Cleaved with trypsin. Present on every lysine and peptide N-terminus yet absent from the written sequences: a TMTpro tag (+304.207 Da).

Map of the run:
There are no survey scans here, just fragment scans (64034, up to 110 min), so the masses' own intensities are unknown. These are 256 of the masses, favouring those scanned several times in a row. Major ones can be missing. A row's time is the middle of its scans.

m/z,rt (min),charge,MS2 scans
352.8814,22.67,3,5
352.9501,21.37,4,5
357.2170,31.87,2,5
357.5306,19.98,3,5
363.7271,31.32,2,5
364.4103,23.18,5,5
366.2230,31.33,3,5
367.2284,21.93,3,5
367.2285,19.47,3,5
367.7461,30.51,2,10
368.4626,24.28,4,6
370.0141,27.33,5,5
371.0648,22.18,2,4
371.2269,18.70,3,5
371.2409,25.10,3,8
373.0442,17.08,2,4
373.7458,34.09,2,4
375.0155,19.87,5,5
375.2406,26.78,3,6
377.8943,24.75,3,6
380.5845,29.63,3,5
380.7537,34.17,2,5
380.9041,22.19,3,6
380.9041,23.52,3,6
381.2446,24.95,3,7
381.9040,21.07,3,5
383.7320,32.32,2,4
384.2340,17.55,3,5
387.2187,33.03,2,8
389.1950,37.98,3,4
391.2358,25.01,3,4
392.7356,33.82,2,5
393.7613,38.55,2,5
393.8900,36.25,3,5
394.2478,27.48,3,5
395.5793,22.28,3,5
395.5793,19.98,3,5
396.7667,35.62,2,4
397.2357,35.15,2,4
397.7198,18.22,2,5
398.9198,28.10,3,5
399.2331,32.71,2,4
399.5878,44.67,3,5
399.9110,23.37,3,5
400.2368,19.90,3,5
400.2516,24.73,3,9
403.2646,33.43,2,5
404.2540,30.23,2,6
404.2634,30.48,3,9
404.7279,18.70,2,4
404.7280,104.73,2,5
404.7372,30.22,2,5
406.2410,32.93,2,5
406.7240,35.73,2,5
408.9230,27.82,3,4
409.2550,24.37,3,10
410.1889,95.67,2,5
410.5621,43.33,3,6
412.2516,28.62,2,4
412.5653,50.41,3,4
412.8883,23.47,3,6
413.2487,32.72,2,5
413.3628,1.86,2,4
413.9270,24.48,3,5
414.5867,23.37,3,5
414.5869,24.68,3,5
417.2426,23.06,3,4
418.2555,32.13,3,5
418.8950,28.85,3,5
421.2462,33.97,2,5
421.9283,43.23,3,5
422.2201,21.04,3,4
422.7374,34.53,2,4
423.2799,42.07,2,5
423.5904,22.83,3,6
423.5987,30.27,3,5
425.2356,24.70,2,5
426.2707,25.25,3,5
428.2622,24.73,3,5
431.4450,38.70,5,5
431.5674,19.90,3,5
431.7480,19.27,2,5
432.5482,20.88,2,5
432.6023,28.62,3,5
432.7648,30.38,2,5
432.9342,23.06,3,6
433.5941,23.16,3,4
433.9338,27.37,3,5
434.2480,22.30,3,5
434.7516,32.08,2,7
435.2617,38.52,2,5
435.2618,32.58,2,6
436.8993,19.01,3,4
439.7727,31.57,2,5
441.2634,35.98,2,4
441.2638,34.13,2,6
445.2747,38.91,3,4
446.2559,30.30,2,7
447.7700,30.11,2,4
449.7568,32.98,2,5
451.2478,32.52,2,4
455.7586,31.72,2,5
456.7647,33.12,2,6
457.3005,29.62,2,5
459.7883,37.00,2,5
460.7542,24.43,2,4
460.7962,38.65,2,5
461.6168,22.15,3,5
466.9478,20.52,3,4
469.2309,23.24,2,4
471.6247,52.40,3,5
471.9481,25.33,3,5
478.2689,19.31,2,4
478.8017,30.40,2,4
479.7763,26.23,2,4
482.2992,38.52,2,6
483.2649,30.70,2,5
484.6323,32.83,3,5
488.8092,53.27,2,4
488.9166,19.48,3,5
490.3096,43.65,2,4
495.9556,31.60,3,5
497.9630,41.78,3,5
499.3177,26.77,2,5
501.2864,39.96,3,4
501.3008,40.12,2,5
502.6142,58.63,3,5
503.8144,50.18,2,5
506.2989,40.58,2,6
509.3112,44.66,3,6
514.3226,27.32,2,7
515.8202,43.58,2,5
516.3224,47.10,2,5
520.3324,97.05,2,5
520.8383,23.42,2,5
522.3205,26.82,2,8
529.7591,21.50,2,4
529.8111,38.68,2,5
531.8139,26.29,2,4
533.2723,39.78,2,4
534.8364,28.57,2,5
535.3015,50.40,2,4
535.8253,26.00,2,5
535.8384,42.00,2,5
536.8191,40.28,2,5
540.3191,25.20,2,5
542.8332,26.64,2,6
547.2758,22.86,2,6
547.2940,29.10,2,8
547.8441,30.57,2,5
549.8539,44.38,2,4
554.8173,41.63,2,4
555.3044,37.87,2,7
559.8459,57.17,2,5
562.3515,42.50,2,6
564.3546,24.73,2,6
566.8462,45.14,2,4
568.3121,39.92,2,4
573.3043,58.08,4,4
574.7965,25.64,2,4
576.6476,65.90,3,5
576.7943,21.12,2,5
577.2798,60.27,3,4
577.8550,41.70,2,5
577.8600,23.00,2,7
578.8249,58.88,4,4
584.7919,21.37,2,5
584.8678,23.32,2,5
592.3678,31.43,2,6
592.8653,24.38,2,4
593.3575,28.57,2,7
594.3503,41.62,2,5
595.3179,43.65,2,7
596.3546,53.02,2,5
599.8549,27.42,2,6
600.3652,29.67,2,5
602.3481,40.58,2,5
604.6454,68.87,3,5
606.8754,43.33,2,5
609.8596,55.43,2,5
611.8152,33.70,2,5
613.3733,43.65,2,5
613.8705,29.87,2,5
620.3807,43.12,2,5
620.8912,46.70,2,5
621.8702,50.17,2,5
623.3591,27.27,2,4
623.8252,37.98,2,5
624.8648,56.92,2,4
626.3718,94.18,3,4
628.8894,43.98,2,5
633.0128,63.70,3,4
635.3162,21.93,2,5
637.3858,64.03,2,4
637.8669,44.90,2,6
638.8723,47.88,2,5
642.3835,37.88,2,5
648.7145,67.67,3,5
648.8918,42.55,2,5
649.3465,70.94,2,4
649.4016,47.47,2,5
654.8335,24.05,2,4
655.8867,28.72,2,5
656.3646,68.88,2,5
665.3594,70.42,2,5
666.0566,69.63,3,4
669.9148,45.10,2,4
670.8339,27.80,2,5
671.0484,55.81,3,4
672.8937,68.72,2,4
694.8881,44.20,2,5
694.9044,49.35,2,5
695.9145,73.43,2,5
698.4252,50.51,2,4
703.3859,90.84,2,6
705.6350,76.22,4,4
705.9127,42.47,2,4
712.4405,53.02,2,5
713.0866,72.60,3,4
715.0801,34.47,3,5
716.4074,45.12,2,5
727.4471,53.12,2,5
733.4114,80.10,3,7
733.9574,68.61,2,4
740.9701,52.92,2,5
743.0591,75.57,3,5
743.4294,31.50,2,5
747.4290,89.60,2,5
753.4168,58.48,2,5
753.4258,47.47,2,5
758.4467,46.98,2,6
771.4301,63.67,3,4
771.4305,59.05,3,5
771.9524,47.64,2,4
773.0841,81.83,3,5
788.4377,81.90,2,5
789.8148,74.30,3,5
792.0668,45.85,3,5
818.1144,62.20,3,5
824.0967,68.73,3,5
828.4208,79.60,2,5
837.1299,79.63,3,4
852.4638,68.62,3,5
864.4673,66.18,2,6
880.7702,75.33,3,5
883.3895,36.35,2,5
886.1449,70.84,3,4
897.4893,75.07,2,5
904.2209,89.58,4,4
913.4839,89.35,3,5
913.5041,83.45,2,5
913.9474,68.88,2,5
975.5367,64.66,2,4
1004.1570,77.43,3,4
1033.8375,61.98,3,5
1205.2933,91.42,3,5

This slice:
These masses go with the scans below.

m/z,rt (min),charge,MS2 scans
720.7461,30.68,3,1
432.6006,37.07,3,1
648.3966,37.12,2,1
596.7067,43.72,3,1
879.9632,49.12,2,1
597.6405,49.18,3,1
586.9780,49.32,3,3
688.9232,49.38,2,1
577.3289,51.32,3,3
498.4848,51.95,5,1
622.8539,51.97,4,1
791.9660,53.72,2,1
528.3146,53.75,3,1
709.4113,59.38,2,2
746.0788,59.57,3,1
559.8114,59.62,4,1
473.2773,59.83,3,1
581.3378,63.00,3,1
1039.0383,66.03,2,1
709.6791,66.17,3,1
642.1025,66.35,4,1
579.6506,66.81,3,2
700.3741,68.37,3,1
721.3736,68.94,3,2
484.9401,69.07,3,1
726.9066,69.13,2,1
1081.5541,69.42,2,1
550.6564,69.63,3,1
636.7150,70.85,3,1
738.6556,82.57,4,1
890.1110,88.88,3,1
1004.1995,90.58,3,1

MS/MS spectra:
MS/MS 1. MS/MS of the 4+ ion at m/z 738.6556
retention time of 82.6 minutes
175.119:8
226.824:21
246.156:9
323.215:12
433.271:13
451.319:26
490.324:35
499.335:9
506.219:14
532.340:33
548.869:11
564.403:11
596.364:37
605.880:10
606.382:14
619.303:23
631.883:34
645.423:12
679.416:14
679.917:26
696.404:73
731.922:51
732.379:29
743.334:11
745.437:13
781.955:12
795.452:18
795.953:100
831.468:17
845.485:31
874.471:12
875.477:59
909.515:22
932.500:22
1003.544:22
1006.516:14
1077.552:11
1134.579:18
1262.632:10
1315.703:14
Rank 1: LKEPDAEAQVQMATVLISEDR
Est. probability: 0.99
What each peak is:
- b(9)^2, 795.953
- b(7)^2, 696.404
- b(8)^2, 731.922
- b(5)^2, 596.364
- b(3)^2, 490.324
- b(6)^2, 631.883
- b(10)^2, 845.485
- y(5), 619.303
- b(11)^2, 909.515
- y(8), 932.500
- y(9), 1003.544
- y(10), 1134.579
- y(4), 506.219
- y(11), 1262.632
- y(1), 175.119
Probable second peptide in the scan: QVIDDMATDATMFDVNKK [z=4] - y(1) 451.319, b(2) 532.340, b(3) 645.423, b(5) 875.477, b(6) 1006.516, b(7) 1077.552

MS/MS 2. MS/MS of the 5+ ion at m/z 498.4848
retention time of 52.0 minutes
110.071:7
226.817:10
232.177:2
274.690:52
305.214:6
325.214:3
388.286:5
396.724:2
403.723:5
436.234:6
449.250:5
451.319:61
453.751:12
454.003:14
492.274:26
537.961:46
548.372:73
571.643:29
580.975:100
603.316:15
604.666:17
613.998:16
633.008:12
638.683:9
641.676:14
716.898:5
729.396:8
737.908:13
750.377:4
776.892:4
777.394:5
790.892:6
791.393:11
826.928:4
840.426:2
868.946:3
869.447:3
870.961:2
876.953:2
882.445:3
Rank 1: RMQLNEELRHEVTPK
Est. probability: 0.99
What each peak is:
- b(11)^3, 580.975
- y(2), 548.372
- y(1), 451.319
- y(2)^2, 274.690
- b(10)^3, 537.961
- b(9)^3, 492.274
- b(12)^3, 613.998
- b(7)^2, 603.316
- b(9)^2, 737.908
- b(9)-NH3^2, 729.396
- imm(H), 110.071
- whole tag, 305.214
- y(3)^2, 325.214
- b(11)^2, 870.961

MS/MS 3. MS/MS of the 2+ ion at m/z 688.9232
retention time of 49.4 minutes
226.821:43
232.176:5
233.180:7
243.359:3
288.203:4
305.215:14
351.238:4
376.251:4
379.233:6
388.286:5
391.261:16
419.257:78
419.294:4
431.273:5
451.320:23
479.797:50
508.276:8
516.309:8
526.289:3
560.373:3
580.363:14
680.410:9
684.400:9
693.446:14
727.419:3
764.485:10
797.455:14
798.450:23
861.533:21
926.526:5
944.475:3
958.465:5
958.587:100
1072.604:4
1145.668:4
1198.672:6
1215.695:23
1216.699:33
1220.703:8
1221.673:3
Rank 1: NPPAIEK
Est. probability: 0.99
What each peak is:
- y(6), 958.587
- b(1), 419.257
- y(6)^2, 479.797
- y(1), 451.320
- y(5), 861.533
- a(1), 391.261
- y(3), 693.446
- y(2), 580.363
- whole tag, 305.215
- y(4), 764.485
- b(4), 684.400
- prec-NH3^2, 680.410
- int. PPAIE, 508.276
- b(2), 516.309
- int. PPAI, 379.233
- b(6), 926.526
- y(5)^2, 431.273

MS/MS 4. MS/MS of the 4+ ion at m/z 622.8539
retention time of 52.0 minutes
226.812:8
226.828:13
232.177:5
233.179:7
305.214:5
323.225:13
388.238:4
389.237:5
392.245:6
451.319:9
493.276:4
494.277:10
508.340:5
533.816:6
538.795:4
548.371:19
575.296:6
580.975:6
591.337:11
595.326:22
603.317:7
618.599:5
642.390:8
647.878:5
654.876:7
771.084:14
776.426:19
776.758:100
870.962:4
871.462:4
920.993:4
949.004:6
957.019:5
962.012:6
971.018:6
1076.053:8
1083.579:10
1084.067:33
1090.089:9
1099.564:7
Same neutral mass as scan 2, in a different charge state and at about the same time. The peaks in common include scan 2's b(7)^2, b(11)^2, b(11)^3, y(1) and y(2).
Rank 1: RMQLNEELRHEVTPK
Est. probability: 0.90
What each peak is:
- y(2), 548.371
- y(1), 451.319
- y(8)^2, 642.390
- b(7)^2, 603.317
- b(11)^3, 580.975
- b(13)-H2O^2, 962.012
- b(13)^2, 971.018
- prec-NH3^4, 618.599
- whole tag, 305.214
- b(11)^2 13C, 871.462
- b(6)^2, 538.795
- b(11)^2, 870.962

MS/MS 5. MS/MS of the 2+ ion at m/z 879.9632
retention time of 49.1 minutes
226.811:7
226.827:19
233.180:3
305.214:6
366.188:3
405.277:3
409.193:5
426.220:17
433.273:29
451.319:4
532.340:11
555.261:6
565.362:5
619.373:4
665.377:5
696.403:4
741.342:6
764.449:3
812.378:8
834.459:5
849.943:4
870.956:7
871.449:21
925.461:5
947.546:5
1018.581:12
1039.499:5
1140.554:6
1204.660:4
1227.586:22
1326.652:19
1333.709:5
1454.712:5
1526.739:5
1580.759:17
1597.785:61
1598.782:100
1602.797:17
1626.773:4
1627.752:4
Rank 1: QVSTNLAWEHNR
Est. probability: 0.99
What each peak is:
- b(1), 433.273
- y(10), 1227.586
- prec-NH3^2, 871.449
- y(11), 1326.652
- y(3), 426.220
- b(7), 1018.581
- b(2), 532.340
- y(6), 812.378
- prec-H2O^2, 870.956
- whole tag, 305.214
- y(9), 1140.554
- y(5), 741.342
- y(4), 555.261
- y(7), 925.461
- b(5), 834.459
- y(8), 1039.499
- b(6), 947.546
- b(9), 1333.709
- y(3)-NH3, 409.193
- b(8), 1204.660
- b(3), 619.373
- a(1), 405.277

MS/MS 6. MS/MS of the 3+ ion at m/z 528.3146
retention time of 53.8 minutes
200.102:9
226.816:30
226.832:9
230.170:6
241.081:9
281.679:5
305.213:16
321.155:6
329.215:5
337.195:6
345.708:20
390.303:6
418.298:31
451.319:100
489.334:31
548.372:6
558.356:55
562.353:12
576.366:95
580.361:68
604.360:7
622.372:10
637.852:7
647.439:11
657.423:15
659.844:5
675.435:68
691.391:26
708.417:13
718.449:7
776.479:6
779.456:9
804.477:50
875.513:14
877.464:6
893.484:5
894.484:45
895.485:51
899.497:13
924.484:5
Rank 1: IASVEAQEK
Est. probability: 0.99
What each peak is:
- y(1), 451.319
- b(3), 576.366
- b(4), 675.435
- y(2), 580.361
- b(3)-H2O, 558.356
- b(5), 804.477
- b(1), 418.298
- b(2), 489.334
- y(3)-NH3, 691.391
- y(3)-H2O^2, 345.708
- whole tag, 305.213
- b(4)-H2O, 657.423
- b(6), 875.513
- y(3), 708.417
- y(2)-H2O, 562.353
- a(4), 647.439
- y(4), 779.456
- int. AQ, 200.102
- a(5), 776.479
- a(1), 390.303
- a(3), 548.372
- y(2)-H2O^2, 281.679

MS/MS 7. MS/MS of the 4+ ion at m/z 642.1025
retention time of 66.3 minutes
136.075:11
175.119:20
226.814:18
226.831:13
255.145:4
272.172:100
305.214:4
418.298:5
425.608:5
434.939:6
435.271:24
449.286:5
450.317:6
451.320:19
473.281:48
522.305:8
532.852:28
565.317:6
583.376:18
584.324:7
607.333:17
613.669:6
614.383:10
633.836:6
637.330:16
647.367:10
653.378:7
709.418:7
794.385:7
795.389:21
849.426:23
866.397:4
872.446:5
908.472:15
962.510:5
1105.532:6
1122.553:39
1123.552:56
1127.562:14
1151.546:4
Rank 1: VKIDTHDFEGSIEVDPR
Est. probability: 0.99
What each peak is:
- y(2), 272.172
- b(7)^3, 473.281
- b(4)^2, 532.852
- y(1), 175.119
- b(5)^2, 583.376
- b(8)^3, 522.305
- b(7)^2, 709.418
- b(10)^3, 584.324
- b(9)^3, 565.317
- b(6)^3, 434.939
- y(8), 872.446
- y(2)-NH3, 255.145
- whole tag, 305.214

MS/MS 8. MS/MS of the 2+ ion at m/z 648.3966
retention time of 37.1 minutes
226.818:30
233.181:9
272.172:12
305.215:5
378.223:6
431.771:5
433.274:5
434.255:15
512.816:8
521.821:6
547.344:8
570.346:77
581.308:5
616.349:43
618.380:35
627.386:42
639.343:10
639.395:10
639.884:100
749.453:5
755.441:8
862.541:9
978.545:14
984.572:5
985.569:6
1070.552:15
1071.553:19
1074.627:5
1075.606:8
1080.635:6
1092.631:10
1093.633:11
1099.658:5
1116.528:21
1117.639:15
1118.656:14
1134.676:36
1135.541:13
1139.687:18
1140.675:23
Rank 1: EIAHLRPR
Est. probability: 0.98
What each peak is:
- prec-NH3^2, 639.884
- b(3), 618.380
- b(1), 434.255
- y(2), 272.172
- prec-H2O^2, 639.395
- y(7), 862.541
- b(6)^2, 512.816
- b(4), 755.441
- b(2), 547.344
- b(4)^2, 378.223
- y(6), 749.453
- whole tag, 305.215
- y(7)^2, 431.771

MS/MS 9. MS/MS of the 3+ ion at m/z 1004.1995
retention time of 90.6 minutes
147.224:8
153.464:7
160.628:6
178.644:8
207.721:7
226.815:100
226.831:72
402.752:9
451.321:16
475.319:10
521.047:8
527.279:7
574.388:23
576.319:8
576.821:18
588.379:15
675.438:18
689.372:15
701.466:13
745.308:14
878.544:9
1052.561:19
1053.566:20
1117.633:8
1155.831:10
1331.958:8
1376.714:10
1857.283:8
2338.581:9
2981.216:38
Rank 1: GIVTFDDVATAIQEEATEDIHK
Est. probability: 0.90
What each peak is:
- b(3), 574.388
- b(7) 13C, 1053.566
- b(7), 1052.561
- b(4), 675.438
- y(1), 451.321
- y(2), 588.379
- y(3), 701.466
- b(2), 475.319
- y(7), 1117.633

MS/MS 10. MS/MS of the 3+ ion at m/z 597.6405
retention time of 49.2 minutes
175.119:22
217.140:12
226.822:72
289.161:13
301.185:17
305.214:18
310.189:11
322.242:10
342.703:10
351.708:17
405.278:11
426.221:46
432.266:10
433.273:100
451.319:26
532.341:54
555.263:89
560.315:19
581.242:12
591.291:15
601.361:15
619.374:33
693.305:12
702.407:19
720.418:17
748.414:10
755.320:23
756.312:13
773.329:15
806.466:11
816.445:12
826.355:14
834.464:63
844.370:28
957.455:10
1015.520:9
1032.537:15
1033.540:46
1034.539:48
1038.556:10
Against scan 5, this peptide measures about 31.99 Da heavier. Shared peaks include that scan's b(1), b(2), b(3), b(5), y(3) and y(4). Moved by the same mass: that scan's y(5) to 773.329, y(6) to 844.370, y(7) to 957.455.
Rank 1: QVSTNLAW(diox)EHNR
Est. probability: 0.90
What each peak is:
- b(1), 433.273
- y(4), 555.263
- b(5), 834.464
- b(2), 532.341
- y(3), 426.221
- b(3), 619.374
- y(6), 844.370
- y(5)-H2O, 755.320
- y(1), 175.119
- b(4)-H2O, 702.407
- whole tag, 305.214
- b(4), 720.418
- y(5), 773.329
- b(3)-H2O, 601.361
- y(6)-H2O, 826.355
- y(5)-NH3, 756.312
- y(2), 289.161
- a(1), 405.278
- a(5), 806.466
- y(7), 957.455

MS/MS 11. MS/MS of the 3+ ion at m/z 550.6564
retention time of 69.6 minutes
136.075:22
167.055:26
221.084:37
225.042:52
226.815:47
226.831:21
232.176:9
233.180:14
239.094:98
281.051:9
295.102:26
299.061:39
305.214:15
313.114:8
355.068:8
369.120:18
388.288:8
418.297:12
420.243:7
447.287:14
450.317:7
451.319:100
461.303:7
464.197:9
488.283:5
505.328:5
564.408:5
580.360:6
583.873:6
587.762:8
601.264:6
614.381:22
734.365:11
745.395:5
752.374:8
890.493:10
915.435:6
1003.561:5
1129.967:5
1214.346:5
Rank 1: none found

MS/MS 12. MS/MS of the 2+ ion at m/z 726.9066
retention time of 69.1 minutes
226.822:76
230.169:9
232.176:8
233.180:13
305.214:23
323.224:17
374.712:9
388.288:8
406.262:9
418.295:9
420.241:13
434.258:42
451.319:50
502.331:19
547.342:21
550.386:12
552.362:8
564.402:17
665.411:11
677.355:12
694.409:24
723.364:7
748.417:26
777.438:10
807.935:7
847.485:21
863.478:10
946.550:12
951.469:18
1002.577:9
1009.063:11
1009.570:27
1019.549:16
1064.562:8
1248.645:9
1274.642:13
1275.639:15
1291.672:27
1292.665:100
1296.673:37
Rank 1: EMGTVELLTR
Est. probability: 0.90
What each peak is:
- b(1), 434.258
- whole tag, 305.214
- y(4), 502.331
- b(6), 951.469
- y(9), 1019.549
- a(1), 406.262
- b(7), 1064.562
- b(4), 723.364

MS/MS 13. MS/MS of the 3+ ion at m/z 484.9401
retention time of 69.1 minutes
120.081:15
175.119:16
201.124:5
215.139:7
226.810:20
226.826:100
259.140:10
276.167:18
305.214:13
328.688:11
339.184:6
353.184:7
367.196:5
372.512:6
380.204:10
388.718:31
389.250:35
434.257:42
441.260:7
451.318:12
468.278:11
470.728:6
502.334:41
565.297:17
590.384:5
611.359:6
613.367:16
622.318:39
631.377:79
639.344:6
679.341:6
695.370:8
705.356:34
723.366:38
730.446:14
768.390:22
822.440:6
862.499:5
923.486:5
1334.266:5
Same neutral mass as scan 12, at another charge and at about the same time. The peaks in common include scan 12's b(1), b(4) and y(4).
Rank 1: EMGTVELLTR
Est. probability: 0.99
What each peak is:
- y(5), 631.377
- b(1), 434.257
- y(4), 502.334
- b(3), 622.318
- b(4), 723.366
- y(3), 389.250
- b(4)-H2O, 705.356
- y(2), 276.167
- b(2), 565.297
- y(5)-H2O, 613.367
- y(1), 175.119
- y(6), 730.446
- whole tag, 305.214
- y(2)-NH3, 259.140
- a(4), 695.370
- int. LT, 215.139
- b(5), 822.440
- int. TV, 201.124

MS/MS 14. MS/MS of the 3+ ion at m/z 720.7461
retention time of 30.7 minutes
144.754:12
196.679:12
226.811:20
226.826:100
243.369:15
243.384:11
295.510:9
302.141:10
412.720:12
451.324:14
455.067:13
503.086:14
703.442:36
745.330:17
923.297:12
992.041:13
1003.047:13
Rank 1: no confident match

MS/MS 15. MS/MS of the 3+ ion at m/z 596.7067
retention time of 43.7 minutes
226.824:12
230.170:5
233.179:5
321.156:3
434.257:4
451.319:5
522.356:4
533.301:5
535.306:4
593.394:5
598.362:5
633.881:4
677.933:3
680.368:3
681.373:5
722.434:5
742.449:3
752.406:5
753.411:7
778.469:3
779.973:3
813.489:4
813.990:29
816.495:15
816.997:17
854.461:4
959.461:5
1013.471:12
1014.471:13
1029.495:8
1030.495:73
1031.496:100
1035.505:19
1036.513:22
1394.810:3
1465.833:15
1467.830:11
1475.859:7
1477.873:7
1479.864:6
Rank 1: ETKVEAAK
Est. probability: 0.90
What each peak is:
- y(3), 593.394
- b(5)^2, 598.362
- y(1), 451.319
- y(4), 722.434
- b(1), 434.257
- b(2), 535.306
- y(2), 522.356
- b(6)^2, 633.881
- y(7)^2, 677.933

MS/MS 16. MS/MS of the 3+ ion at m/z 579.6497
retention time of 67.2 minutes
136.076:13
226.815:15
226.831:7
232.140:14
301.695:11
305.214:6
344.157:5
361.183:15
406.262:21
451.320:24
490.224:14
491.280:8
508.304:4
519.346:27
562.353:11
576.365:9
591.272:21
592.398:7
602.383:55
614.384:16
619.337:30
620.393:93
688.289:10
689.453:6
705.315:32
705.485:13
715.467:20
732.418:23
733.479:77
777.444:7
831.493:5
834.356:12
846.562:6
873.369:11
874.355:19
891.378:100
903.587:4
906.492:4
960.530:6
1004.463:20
Rank 1: TLTLLGENTEEGR
Est. probability: 0.99
What each peak is:
- y(8), 891.378
- b(3), 620.393
- b(4), 733.479
- b(3)-H2O, 602.383
- y(6), 705.315
- b(2), 519.346
- y(5), 591.272
- b(1), 406.262
- y(9), 1004.463
- b(4)-H2O, 715.467
- y(8)-NH3, 874.355
- y(3), 361.183
- y(4), 490.224
- y(2), 232.140
- a(4), 705.485
- y(7), 834.356
- y(8)-H2O, 873.369
- y(6)-NH3, 688.289
- a(3), 592.398
- whole tag, 305.214
- b(5), 846.562
- y(3)-NH3, 344.157
- b(6), 903.587

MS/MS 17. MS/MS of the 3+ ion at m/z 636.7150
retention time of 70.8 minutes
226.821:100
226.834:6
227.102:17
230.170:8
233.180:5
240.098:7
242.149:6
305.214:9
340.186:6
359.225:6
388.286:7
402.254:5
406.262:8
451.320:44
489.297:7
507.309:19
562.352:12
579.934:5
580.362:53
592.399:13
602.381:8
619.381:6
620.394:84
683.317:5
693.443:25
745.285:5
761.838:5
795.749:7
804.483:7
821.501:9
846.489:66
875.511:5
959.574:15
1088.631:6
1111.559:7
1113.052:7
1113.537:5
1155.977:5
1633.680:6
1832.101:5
Rank 1: TTLPEIQQIEK
Est. probability: 0.99
What each peak is:
- b(3), 620.394
- b(5), 846.489
- y(2), 580.362
- y(1), 451.320
- y(3), 693.443
- b(2), 507.309
- int. PE, 227.102
- b(6), 959.574
- a(3), 592.399
- y(2)-H2O, 562.352
- whole tag, 305.214
- y(4), 821.501
- b(3)-H2O, 602.381
- b(1), 406.262
- b(2)-H2O, 489.297
- y(4)-NH3, 804.483
- int. IQ, 242.149
- int. LPE, 340.186
- y(4)-H2O^2, 402.254

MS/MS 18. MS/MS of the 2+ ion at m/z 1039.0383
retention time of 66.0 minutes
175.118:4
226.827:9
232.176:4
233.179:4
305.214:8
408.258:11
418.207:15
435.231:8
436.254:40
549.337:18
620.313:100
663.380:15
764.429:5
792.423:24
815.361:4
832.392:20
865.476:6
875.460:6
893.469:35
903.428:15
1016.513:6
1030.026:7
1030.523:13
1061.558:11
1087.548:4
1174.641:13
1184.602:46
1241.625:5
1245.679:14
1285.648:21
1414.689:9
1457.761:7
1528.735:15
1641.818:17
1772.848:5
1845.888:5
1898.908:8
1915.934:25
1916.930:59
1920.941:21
Rank 1: MLNETPALAPDGQPYR
Est. probability: 0.99
What each peak is:
- y(5), 620.313
- y(11), 1184.602
- b(1), 436.254
- b(5), 893.469
- b(4), 792.423
- y(12), 1285.648
- y(7), 832.392
- b(2), 549.337
- y(15), 1641.818
- y(14), 1528.735
- y(8), 903.428
- b(3), 663.380
- y(3)-NH3, 418.207
- b(9), 1245.679
- prec-NH3^2, 1030.523
- b(8), 1174.641
- a(1), 408.258
- b(7), 1061.558
- y(13), 1414.689
- whole tag, 305.214
- y(3), 435.231
- prec-H2O^2, 1030.026
- b(11), 1457.761
- y(9), 1016.513
- b(5)-H2O, 875.460
- a(5), 865.476
- a(4), 764.429
- y(1), 175.118
- y(10), 1087.548
- y(7)-NH3, 815.361

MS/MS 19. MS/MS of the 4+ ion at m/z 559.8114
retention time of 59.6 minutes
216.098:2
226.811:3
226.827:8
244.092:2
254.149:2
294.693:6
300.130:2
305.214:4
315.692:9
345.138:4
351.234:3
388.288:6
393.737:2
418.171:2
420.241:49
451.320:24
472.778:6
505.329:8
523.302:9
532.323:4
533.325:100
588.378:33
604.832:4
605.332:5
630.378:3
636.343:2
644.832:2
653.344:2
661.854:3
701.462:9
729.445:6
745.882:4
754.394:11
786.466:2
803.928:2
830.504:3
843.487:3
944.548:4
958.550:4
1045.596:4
Rank 1: DIPVGGANYTNEIHK
Est. probability: 0.99
What each peak is:
- b(2), 533.325
- b(1), 420.241
- y(2), 588.378
- y(1), 451.320
- y(11)^2, 754.394
- y(3), 701.462
- y(6)^2, 523.302
- a(2), 505.329
- y(2)^2, 294.693
- b(4), 729.445
- y(5)^2, 472.778
- y(7)^2 13C, 605.332
- whole tag, 305.214
- y(6), 1045.596
- y(7)^2, 604.832
- y(5), 944.548
- y(11)-NH3^2, 745.882
- int. TNE, 345.138
- y(3)^2, 351.234
- y(8)^2, 661.854
- y(4), 830.504
- b(3), 630.378
- b(6), 843.487
- y(12)^2, 803.928
- int. GGAN, 300.130
- b(5), 786.466
- int. NE, 244.092
- y(8)-NH3^2, 653.344
- int. TN, 216.098
- int. PVG, 254.149

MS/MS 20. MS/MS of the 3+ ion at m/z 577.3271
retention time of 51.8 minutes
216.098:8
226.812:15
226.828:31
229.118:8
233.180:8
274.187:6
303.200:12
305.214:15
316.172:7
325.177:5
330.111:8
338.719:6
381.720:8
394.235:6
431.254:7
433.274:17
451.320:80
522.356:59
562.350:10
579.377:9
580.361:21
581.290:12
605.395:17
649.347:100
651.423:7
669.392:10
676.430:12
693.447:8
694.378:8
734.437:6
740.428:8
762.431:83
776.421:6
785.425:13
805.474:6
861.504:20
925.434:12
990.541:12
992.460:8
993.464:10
Rank 1: QTDLVEAM(ox)AK
Est. probability: 0.99
What each peak is:
- b(3), 649.347
- b(4), 762.431
- y(1), 451.320
- y(2), 522.356
- b(5), 861.504
- b(1), 433.274
- y(3)-CH4SO, 605.395
- whole tag, 305.214
- b(6), 990.541
- y(4)-CH4SO, 676.430
- y(3), 669.392
- y(4), 740.428
- int. DL, 229.118
- a(4), 734.437
- y(5)-CH4SO, 805.474

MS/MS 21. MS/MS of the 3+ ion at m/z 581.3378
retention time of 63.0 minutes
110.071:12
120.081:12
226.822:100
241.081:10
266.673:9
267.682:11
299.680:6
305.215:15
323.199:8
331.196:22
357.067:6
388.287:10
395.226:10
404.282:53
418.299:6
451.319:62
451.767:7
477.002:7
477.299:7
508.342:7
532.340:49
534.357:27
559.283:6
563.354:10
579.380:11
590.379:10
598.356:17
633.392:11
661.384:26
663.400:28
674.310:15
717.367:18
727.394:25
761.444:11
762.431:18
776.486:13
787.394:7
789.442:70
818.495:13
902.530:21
Rank 1: VQEQLLEM(ox)K
Est. probability: 0.99
What each peak is:
- b(4), 789.442
- y(1), 451.319
- b(1), 404.282
- b(2), 532.340
- y(3)-CH4SO, 663.400
- y(2)-CH4SO, 534.357
- b(3), 661.384
- y(3), 727.394
- b(5), 902.530
- y(2), 598.356
- whole tag, 305.215
- y(4)-CH4SO, 776.486
- y(2)-CH4SO^2, 267.682
- a(3), 633.392
- a(4), 761.444
- y(2)^2, 299.680

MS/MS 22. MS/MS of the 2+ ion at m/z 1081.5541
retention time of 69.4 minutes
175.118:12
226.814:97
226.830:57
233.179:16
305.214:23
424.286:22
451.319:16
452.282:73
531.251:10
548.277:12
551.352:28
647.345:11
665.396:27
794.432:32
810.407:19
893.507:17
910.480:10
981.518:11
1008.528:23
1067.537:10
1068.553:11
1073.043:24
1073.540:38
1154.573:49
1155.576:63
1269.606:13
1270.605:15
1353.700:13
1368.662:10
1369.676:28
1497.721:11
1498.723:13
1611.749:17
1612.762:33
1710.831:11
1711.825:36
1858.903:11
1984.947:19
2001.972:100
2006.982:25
Rank 1: FVNEVDSSAVYVNASTR
Est. probability: 0.99
What each peak is:
- b(1), 452.282
- y(11) 13C, 1155.576
- y(11), 1154.573
- prec-NH3^2 13C, 1073.540
- b(13)-NH3, 1711.825
- y(15) 13C, 1612.762
- b(4), 794.432
- b(2), 551.352
- b(3), 665.396
- prec-NH3^2, 1073.043
- b(6), 1008.528
- whole tag, 305.214
- a(1), 424.286
- y(7), 810.407
- b(5), 893.507
- y(15), 1611.749
- y(12) 13C, 1270.605
- b(11)-NH3, 1498.723
- y(12), 1269.606
- y(1), 175.118
- y(5), 548.277
- y(6), 647.345
- y(14), 1497.721
- y(16), 1710.831
- y(13), 1368.662
- y(5)-NH3, 531.251
- y(10), 1067.537

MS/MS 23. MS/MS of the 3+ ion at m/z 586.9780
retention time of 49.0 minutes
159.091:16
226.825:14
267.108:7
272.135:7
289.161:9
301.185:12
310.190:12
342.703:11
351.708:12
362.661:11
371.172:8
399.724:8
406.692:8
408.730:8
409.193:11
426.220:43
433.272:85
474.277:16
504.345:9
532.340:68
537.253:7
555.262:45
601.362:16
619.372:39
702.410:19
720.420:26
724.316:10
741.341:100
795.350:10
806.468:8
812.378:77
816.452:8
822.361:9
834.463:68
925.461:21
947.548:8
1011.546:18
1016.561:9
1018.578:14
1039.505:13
Same neutral mass as scan 5, in a different charge state and at about the same time. The peaks in common include that scan's b(6), b(7), y(3), y(4), y(5), y(6), y(7) and y(8).
Rank 1: QVSTNLAWEHNR
Est. probability: 0.99
What each peak is:
- y(5), 741.341
- b(1), 433.272
- y(6), 812.378
- b(5), 834.463
- b(2), 532.340
- y(4), 555.262
- y(3), 426.220
- b(3), 619.372
- b(4), 720.420
- y(7), 925.461
- b(4)-H2O, 702.410
- b(3)-H2O, 601.362
- imm(W), 159.091
- b(7), 1018.578
- y(8), 1039.505
- y(5)-NH3^2, 362.661
- y(3)-NH3, 409.193
- y(6)-NH3, 795.350
- y(5)-NH3, 724.316
- y(2), 289.161
- a(2), 504.345
- y(5)^2, 371.172
- a(5), 806.468
- b(5)-H2O, 816.452
- b(6), 947.548
- y(6)^2, 406.692
- y(2)-NH3, 272.135
- int. EH, 267.108
- y(4)-H2O, 537.253

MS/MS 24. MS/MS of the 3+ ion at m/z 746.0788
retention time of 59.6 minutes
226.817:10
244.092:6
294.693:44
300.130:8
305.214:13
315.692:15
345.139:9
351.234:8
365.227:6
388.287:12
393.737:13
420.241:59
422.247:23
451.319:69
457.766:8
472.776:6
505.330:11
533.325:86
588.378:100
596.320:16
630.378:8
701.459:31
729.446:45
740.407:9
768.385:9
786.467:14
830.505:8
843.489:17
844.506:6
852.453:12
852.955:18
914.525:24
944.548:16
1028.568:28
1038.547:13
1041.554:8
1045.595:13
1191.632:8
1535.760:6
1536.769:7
Same neutral mass as scan 19, at another charge and at about the same time. The peaks in common include that scan's y(2), y(2)^2, y(3), y(3)^2, y(4), y(5), y(5)^2 and y(6).
Rank 1: DIPVGGANYTNEIHK
Est. probability: 0.99
What each peak is:
- y(2), 588.378
- b(2), 533.325
- y(1), 451.319
- b(1), 420.241
- b(4), 729.446
- y(2)^2, 294.693
- y(3), 701.459
- b(8), 1028.568
- b(7), 914.525
- y(13)^2 13C, 852.955
- b(6), 843.489
- y(5), 944.548
- y(7)-NH3^2, 596.320
- b(5), 786.467
- y(6), 1045.595
- whole tag, 305.214
- y(13)^2, 852.453
- a(2), 505.330
- int. TNE, 345.139
- prec-NH3^3, 740.407
- y(4), 830.505
- b(9), 1191.632
- int. GGAN, 300.130
- y(3)^2, 351.234
- b(3), 630.378
- b(12) 13C, 1536.769
- y(5)^2, 472.776
- b(12), 1535.760
- int. NE, 244.092

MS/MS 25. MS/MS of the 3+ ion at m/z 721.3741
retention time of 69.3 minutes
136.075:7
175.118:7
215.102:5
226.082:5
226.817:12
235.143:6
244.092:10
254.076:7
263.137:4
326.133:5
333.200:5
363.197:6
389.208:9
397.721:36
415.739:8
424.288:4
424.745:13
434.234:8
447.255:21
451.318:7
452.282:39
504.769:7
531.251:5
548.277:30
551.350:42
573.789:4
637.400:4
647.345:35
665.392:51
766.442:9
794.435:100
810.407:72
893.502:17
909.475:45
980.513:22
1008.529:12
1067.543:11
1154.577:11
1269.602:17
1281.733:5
The same neutral mass as scan 22, at another charge and at about the same time. Shared peaks include scan 22's b(6), y(1), y(5), y(6), y(7), y(10), y(11) and y(12).
Rank 1: FVNEVDSSAVYVNASTR
Est. probability: 0.99
What each peak is:
- b(4), 794.435
- y(7), 810.407
- b(3), 665.392
- y(8), 909.475
- b(2), 551.350
- b(1), 452.282
- y(6), 647.345
- y(5), 548.277
- y(9), 980.513
- b(5), 893.502
- y(12), 1269.602
- b(6), 1008.529
- y(10), 1067.543
- y(11), 1154.577
- int. NE, 244.092
- a(4), 766.442
- y(4), 434.234
- y(1), 175.118
- imm(Y), 136.075
- int. VY-CO, 235.143
- y(3), 363.197
- y(5)-NH3, 531.251
- int. VD, 215.102
- int. NE-H2O, 226.082
- int. VY, 263.137
- a(1), 424.288
- a(3), 637.400

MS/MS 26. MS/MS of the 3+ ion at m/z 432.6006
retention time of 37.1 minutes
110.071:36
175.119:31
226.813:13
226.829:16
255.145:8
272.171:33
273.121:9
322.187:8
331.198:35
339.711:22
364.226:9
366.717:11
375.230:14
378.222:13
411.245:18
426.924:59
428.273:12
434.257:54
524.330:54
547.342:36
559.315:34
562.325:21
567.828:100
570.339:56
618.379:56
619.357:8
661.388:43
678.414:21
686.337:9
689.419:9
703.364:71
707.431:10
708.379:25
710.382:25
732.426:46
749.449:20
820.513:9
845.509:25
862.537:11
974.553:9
Same neutral mass as scan 8, at another charge and at about the same time. Recurring here: scan 8's b(1), b(2), b(3), b(4)^2, y(2), y(6) and y(7).
Rank 1: EIAHLRPR
Est. probability: 0.99
What each peak is:
- prec-NH3^3, 426.924
- b(3), 618.379
- y(4)-NH3, 524.330
- b(1), 434.257
- y(6)-NH3, 732.426
- y(5)-NH3, 661.388
- imm(H), 110.071
- b(2), 547.342
- y(5)-NH3^2, 331.198
- y(2), 272.171
- y(1), 175.119
- y(7)-NH3, 845.509
- y(5)^2, 339.711
- y(5), 678.414
- y(6), 749.449
- y(3)-NH3, 411.245
- y(6)^2, 375.230
- b(4)^2, 378.222
- y(3), 428.273
- y(7), 862.537
- y(6)-NH3^2, 366.717
- y(2)-NH3, 255.145
- int. IAH, 322.187

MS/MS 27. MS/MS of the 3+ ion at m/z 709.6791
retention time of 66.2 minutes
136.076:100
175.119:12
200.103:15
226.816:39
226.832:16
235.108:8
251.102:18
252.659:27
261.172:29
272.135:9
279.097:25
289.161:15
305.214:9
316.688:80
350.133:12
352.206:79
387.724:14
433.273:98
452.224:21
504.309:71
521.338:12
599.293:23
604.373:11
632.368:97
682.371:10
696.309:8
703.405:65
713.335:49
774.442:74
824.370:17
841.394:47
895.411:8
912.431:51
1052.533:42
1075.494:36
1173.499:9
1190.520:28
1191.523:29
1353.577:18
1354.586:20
Rank 1: QAQAAYDYAQNFYNR
Est. probability: 0.99
What each peak is:
- imm(Y), 136.076
- b(1), 433.273
- b(3), 632.368
- b(5), 774.442
- b(2), 504.309
- b(4), 703.405
- y(7), 912.431
- y(5), 713.335
- y(6), 841.394
- b(7), 1052.533
- y(8), 1075.494
- y(9) 13C, 1191.523
- y(9), 1190.520
- int. YD, 279.097
- y(4), 599.293
- y(3), 452.224
- y(10) 13C, 1354.586
- int. YD-CO, 251.102
- y(10), 1353.577
- y(6)-NH3, 824.370
- int. AQ, 200.103
- y(2), 289.161
- y(1), 175.119
- int. AYD, 350.133
- a(3), 604.373
- y(9)-NH3, 1173.499
- y(2)-NH3, 272.135
- whole tag, 305.214
- y(5)-NH3, 696.309
- y(7)-NH3, 895.411
- int. AY, 235.108

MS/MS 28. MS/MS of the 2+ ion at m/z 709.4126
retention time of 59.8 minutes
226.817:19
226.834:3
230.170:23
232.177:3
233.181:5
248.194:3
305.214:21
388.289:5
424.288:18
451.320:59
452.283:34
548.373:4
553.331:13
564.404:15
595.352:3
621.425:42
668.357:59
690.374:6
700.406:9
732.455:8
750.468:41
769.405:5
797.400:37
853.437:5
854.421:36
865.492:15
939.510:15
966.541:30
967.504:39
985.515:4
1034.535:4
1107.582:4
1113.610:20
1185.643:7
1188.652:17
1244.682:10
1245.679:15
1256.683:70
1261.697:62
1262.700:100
Rank 1: FTDEGIK
Est. probability: 0.99
What each peak is:
- y(1), 451.320
- b(3), 668.357
- y(3), 621.425
- y(4), 750.468
- b(6), 967.504
- b(4), 797.400
- b(5), 854.421
- b(1), 452.283
- y(6), 966.541
- whole tag, 305.214
- a(1), 424.288
- y(5), 865.492
- y(2), 564.404
- a(6), 939.510
- b(2), 553.331
- prec-H2O^2, 700.406
- y(4)-H2O, 732.455
- a(4), 769.405

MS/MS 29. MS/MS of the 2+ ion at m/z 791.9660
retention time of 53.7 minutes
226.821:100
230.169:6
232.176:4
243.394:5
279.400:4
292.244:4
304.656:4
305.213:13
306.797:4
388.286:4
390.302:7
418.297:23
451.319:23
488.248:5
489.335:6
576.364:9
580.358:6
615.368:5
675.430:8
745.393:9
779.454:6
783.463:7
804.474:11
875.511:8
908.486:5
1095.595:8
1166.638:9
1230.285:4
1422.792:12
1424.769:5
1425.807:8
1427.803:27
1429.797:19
The same neutral mass as scan 6, in a different charge state and at about the same time. The peaks in common include scan 6's b(2), b(3), b(4), b(5), b(6), y(1), y(2) and y(4).
Rank 1: IASVEAQEK
Est. probability: 0.99
What each peak is:
- b(1), 418.297
- y(1), 451.319
- whole tag, 305.213
- b(5), 804.474
- b(3), 576.364
- b(4), 675.430
- b(6), 875.511
- a(1), 390.302
- y(2), 580.358
- y(4), 779.454
- b(2), 489.335
- y(5), 908.486

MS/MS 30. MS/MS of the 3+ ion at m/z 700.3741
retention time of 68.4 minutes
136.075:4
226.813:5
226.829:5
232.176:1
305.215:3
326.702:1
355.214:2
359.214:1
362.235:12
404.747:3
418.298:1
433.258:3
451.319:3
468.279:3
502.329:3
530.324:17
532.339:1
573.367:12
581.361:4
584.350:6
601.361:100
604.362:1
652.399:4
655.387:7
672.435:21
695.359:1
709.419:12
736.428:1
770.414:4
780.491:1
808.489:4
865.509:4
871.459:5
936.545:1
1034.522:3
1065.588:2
Rank 1: YIAGVGAEYTDAPALQR
Est. probability: 0.99
What each peak is:
- b(4), 709.419
- y(6), 655.387
- y(5), 584.350
- y(8), 871.459
- b(5), 808.489
- y(7), 770.414
- b(2), 581.361
- b(6), 865.509
- b(3), 652.399
- imm(Y), 136.075
- y(9), 1034.522
- whole tag, 305.215
- b(1), 468.279
- b(8), 1065.588
- a(5), 780.491
- b(7), 936.545

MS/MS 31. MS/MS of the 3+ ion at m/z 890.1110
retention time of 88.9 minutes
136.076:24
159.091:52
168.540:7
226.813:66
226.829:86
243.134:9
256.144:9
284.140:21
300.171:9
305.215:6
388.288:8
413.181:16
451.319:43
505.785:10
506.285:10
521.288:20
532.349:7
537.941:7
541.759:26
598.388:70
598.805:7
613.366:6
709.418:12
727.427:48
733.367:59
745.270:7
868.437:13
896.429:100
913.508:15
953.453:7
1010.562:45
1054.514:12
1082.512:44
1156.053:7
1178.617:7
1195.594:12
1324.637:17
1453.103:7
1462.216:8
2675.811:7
Rank 1: ESPDYWLEYGNPWEFK
Est. probability: 0.99
What each peak is:
- b(5), 896.429
- y(2), 598.388
- b(4), 733.367
- imm(W), 159.091
- y(3), 727.427
- y(5), 1010.562
- b(6), 1082.512
- y(1), 451.319
- imm(Y), 136.076
- int. PW, 284.140
- b(2), 521.288
- b(8), 1324.637
- int. PWE, 413.181
- y(4), 913.508
- a(5), 868.437
- b(7), 1195.594
- y(3)-H2O, 709.418
- a(6), 1054.514
- y(5)^2 13C, 506.285
- y(5)^2, 505.785
- int. PW-CO, 256.144
- int. WL, 300.171
- int. LE, 243.134
- whole tag, 305.215

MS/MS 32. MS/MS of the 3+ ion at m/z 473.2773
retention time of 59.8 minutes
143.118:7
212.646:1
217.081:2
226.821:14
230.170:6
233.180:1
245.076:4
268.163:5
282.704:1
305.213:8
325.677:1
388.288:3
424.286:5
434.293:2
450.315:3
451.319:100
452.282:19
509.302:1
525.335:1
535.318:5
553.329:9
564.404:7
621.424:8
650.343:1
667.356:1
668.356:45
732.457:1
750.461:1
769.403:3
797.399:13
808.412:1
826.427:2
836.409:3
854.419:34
Same neutral mass as scan 28, at another charge and at about the same time. Recurring here: scan 28's b(2), b(3), b(4), b(5), y(1), y(2), y(3) and y(4).
Rank 1: FTDEGIK
Est. probability: 0.99
What each peak is:
- y(1), 451.319
- b(3), 668.356
- b(5), 854.419
- b(1), 452.282
- b(4), 797.399
- b(2), 553.329
- y(3), 621.424
- whole tag, 305.213
- y(2), 564.404
- b(2)-H2O, 535.318
- a(1), 424.286
- int. DE, 245.076
- b(5)-H2O, 836.409
- a(4), 769.403
- y(1)-NH3, 434.293
- int. TD, 217.081
- a(5), 826.427
- a(2), 525.335
- y(4), 750.461
- y(4)-H2O, 732.457
- y(2)^2, 282.704
- b(3)-H2O, 650.343

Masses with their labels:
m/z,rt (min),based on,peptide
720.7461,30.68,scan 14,unknown
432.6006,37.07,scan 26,EIAHLRPR
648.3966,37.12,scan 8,EIAHLRPR
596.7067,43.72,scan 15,ETKVEAAK
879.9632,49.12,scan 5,QVSTNLAWEHNR
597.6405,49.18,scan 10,QVSTNLAW(diox)EHNR
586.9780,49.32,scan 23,QVSTNLAWEHNR
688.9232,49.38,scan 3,NPPAIEK
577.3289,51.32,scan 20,QTDLVEAM(ox)AK
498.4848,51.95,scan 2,RMQLNEELRHEVTPK
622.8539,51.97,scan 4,RMQLNEELRHEVTPK
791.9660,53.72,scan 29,IASVEAQEK
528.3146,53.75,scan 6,IASVEAQEK
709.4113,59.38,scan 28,FTDEGIK
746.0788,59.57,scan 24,DIPVGGANYTNEIHK
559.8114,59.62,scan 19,DIPVGGANYTNEIHK
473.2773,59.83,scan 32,FTDEGIK
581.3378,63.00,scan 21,VQEQLLEM(ox)K
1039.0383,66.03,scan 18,MLNETPALAPDGQPYR
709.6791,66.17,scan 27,QAQAAYDYAQNFYNR
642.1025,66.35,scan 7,VKIDTHDFEGSIEVDPR
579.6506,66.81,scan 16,TLTLLGENTEEGR
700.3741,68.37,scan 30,YIAGVGAEYTDAPALQR
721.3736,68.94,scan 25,FVNEVDSSAVYVNASTR
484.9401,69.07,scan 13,EMGTVELLTR
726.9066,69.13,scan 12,EMGTVELLTR
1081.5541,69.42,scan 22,FVNEVDSSAVYVNASTR
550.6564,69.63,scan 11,unknown
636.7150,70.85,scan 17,TTLPEIQQIEK
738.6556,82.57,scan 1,LKEPDAEAQVQMATVLISEDR
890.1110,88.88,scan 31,ESPDYWLEYGNPWEFK
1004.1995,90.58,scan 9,GIVTFDDVATAIQEEATEDIHK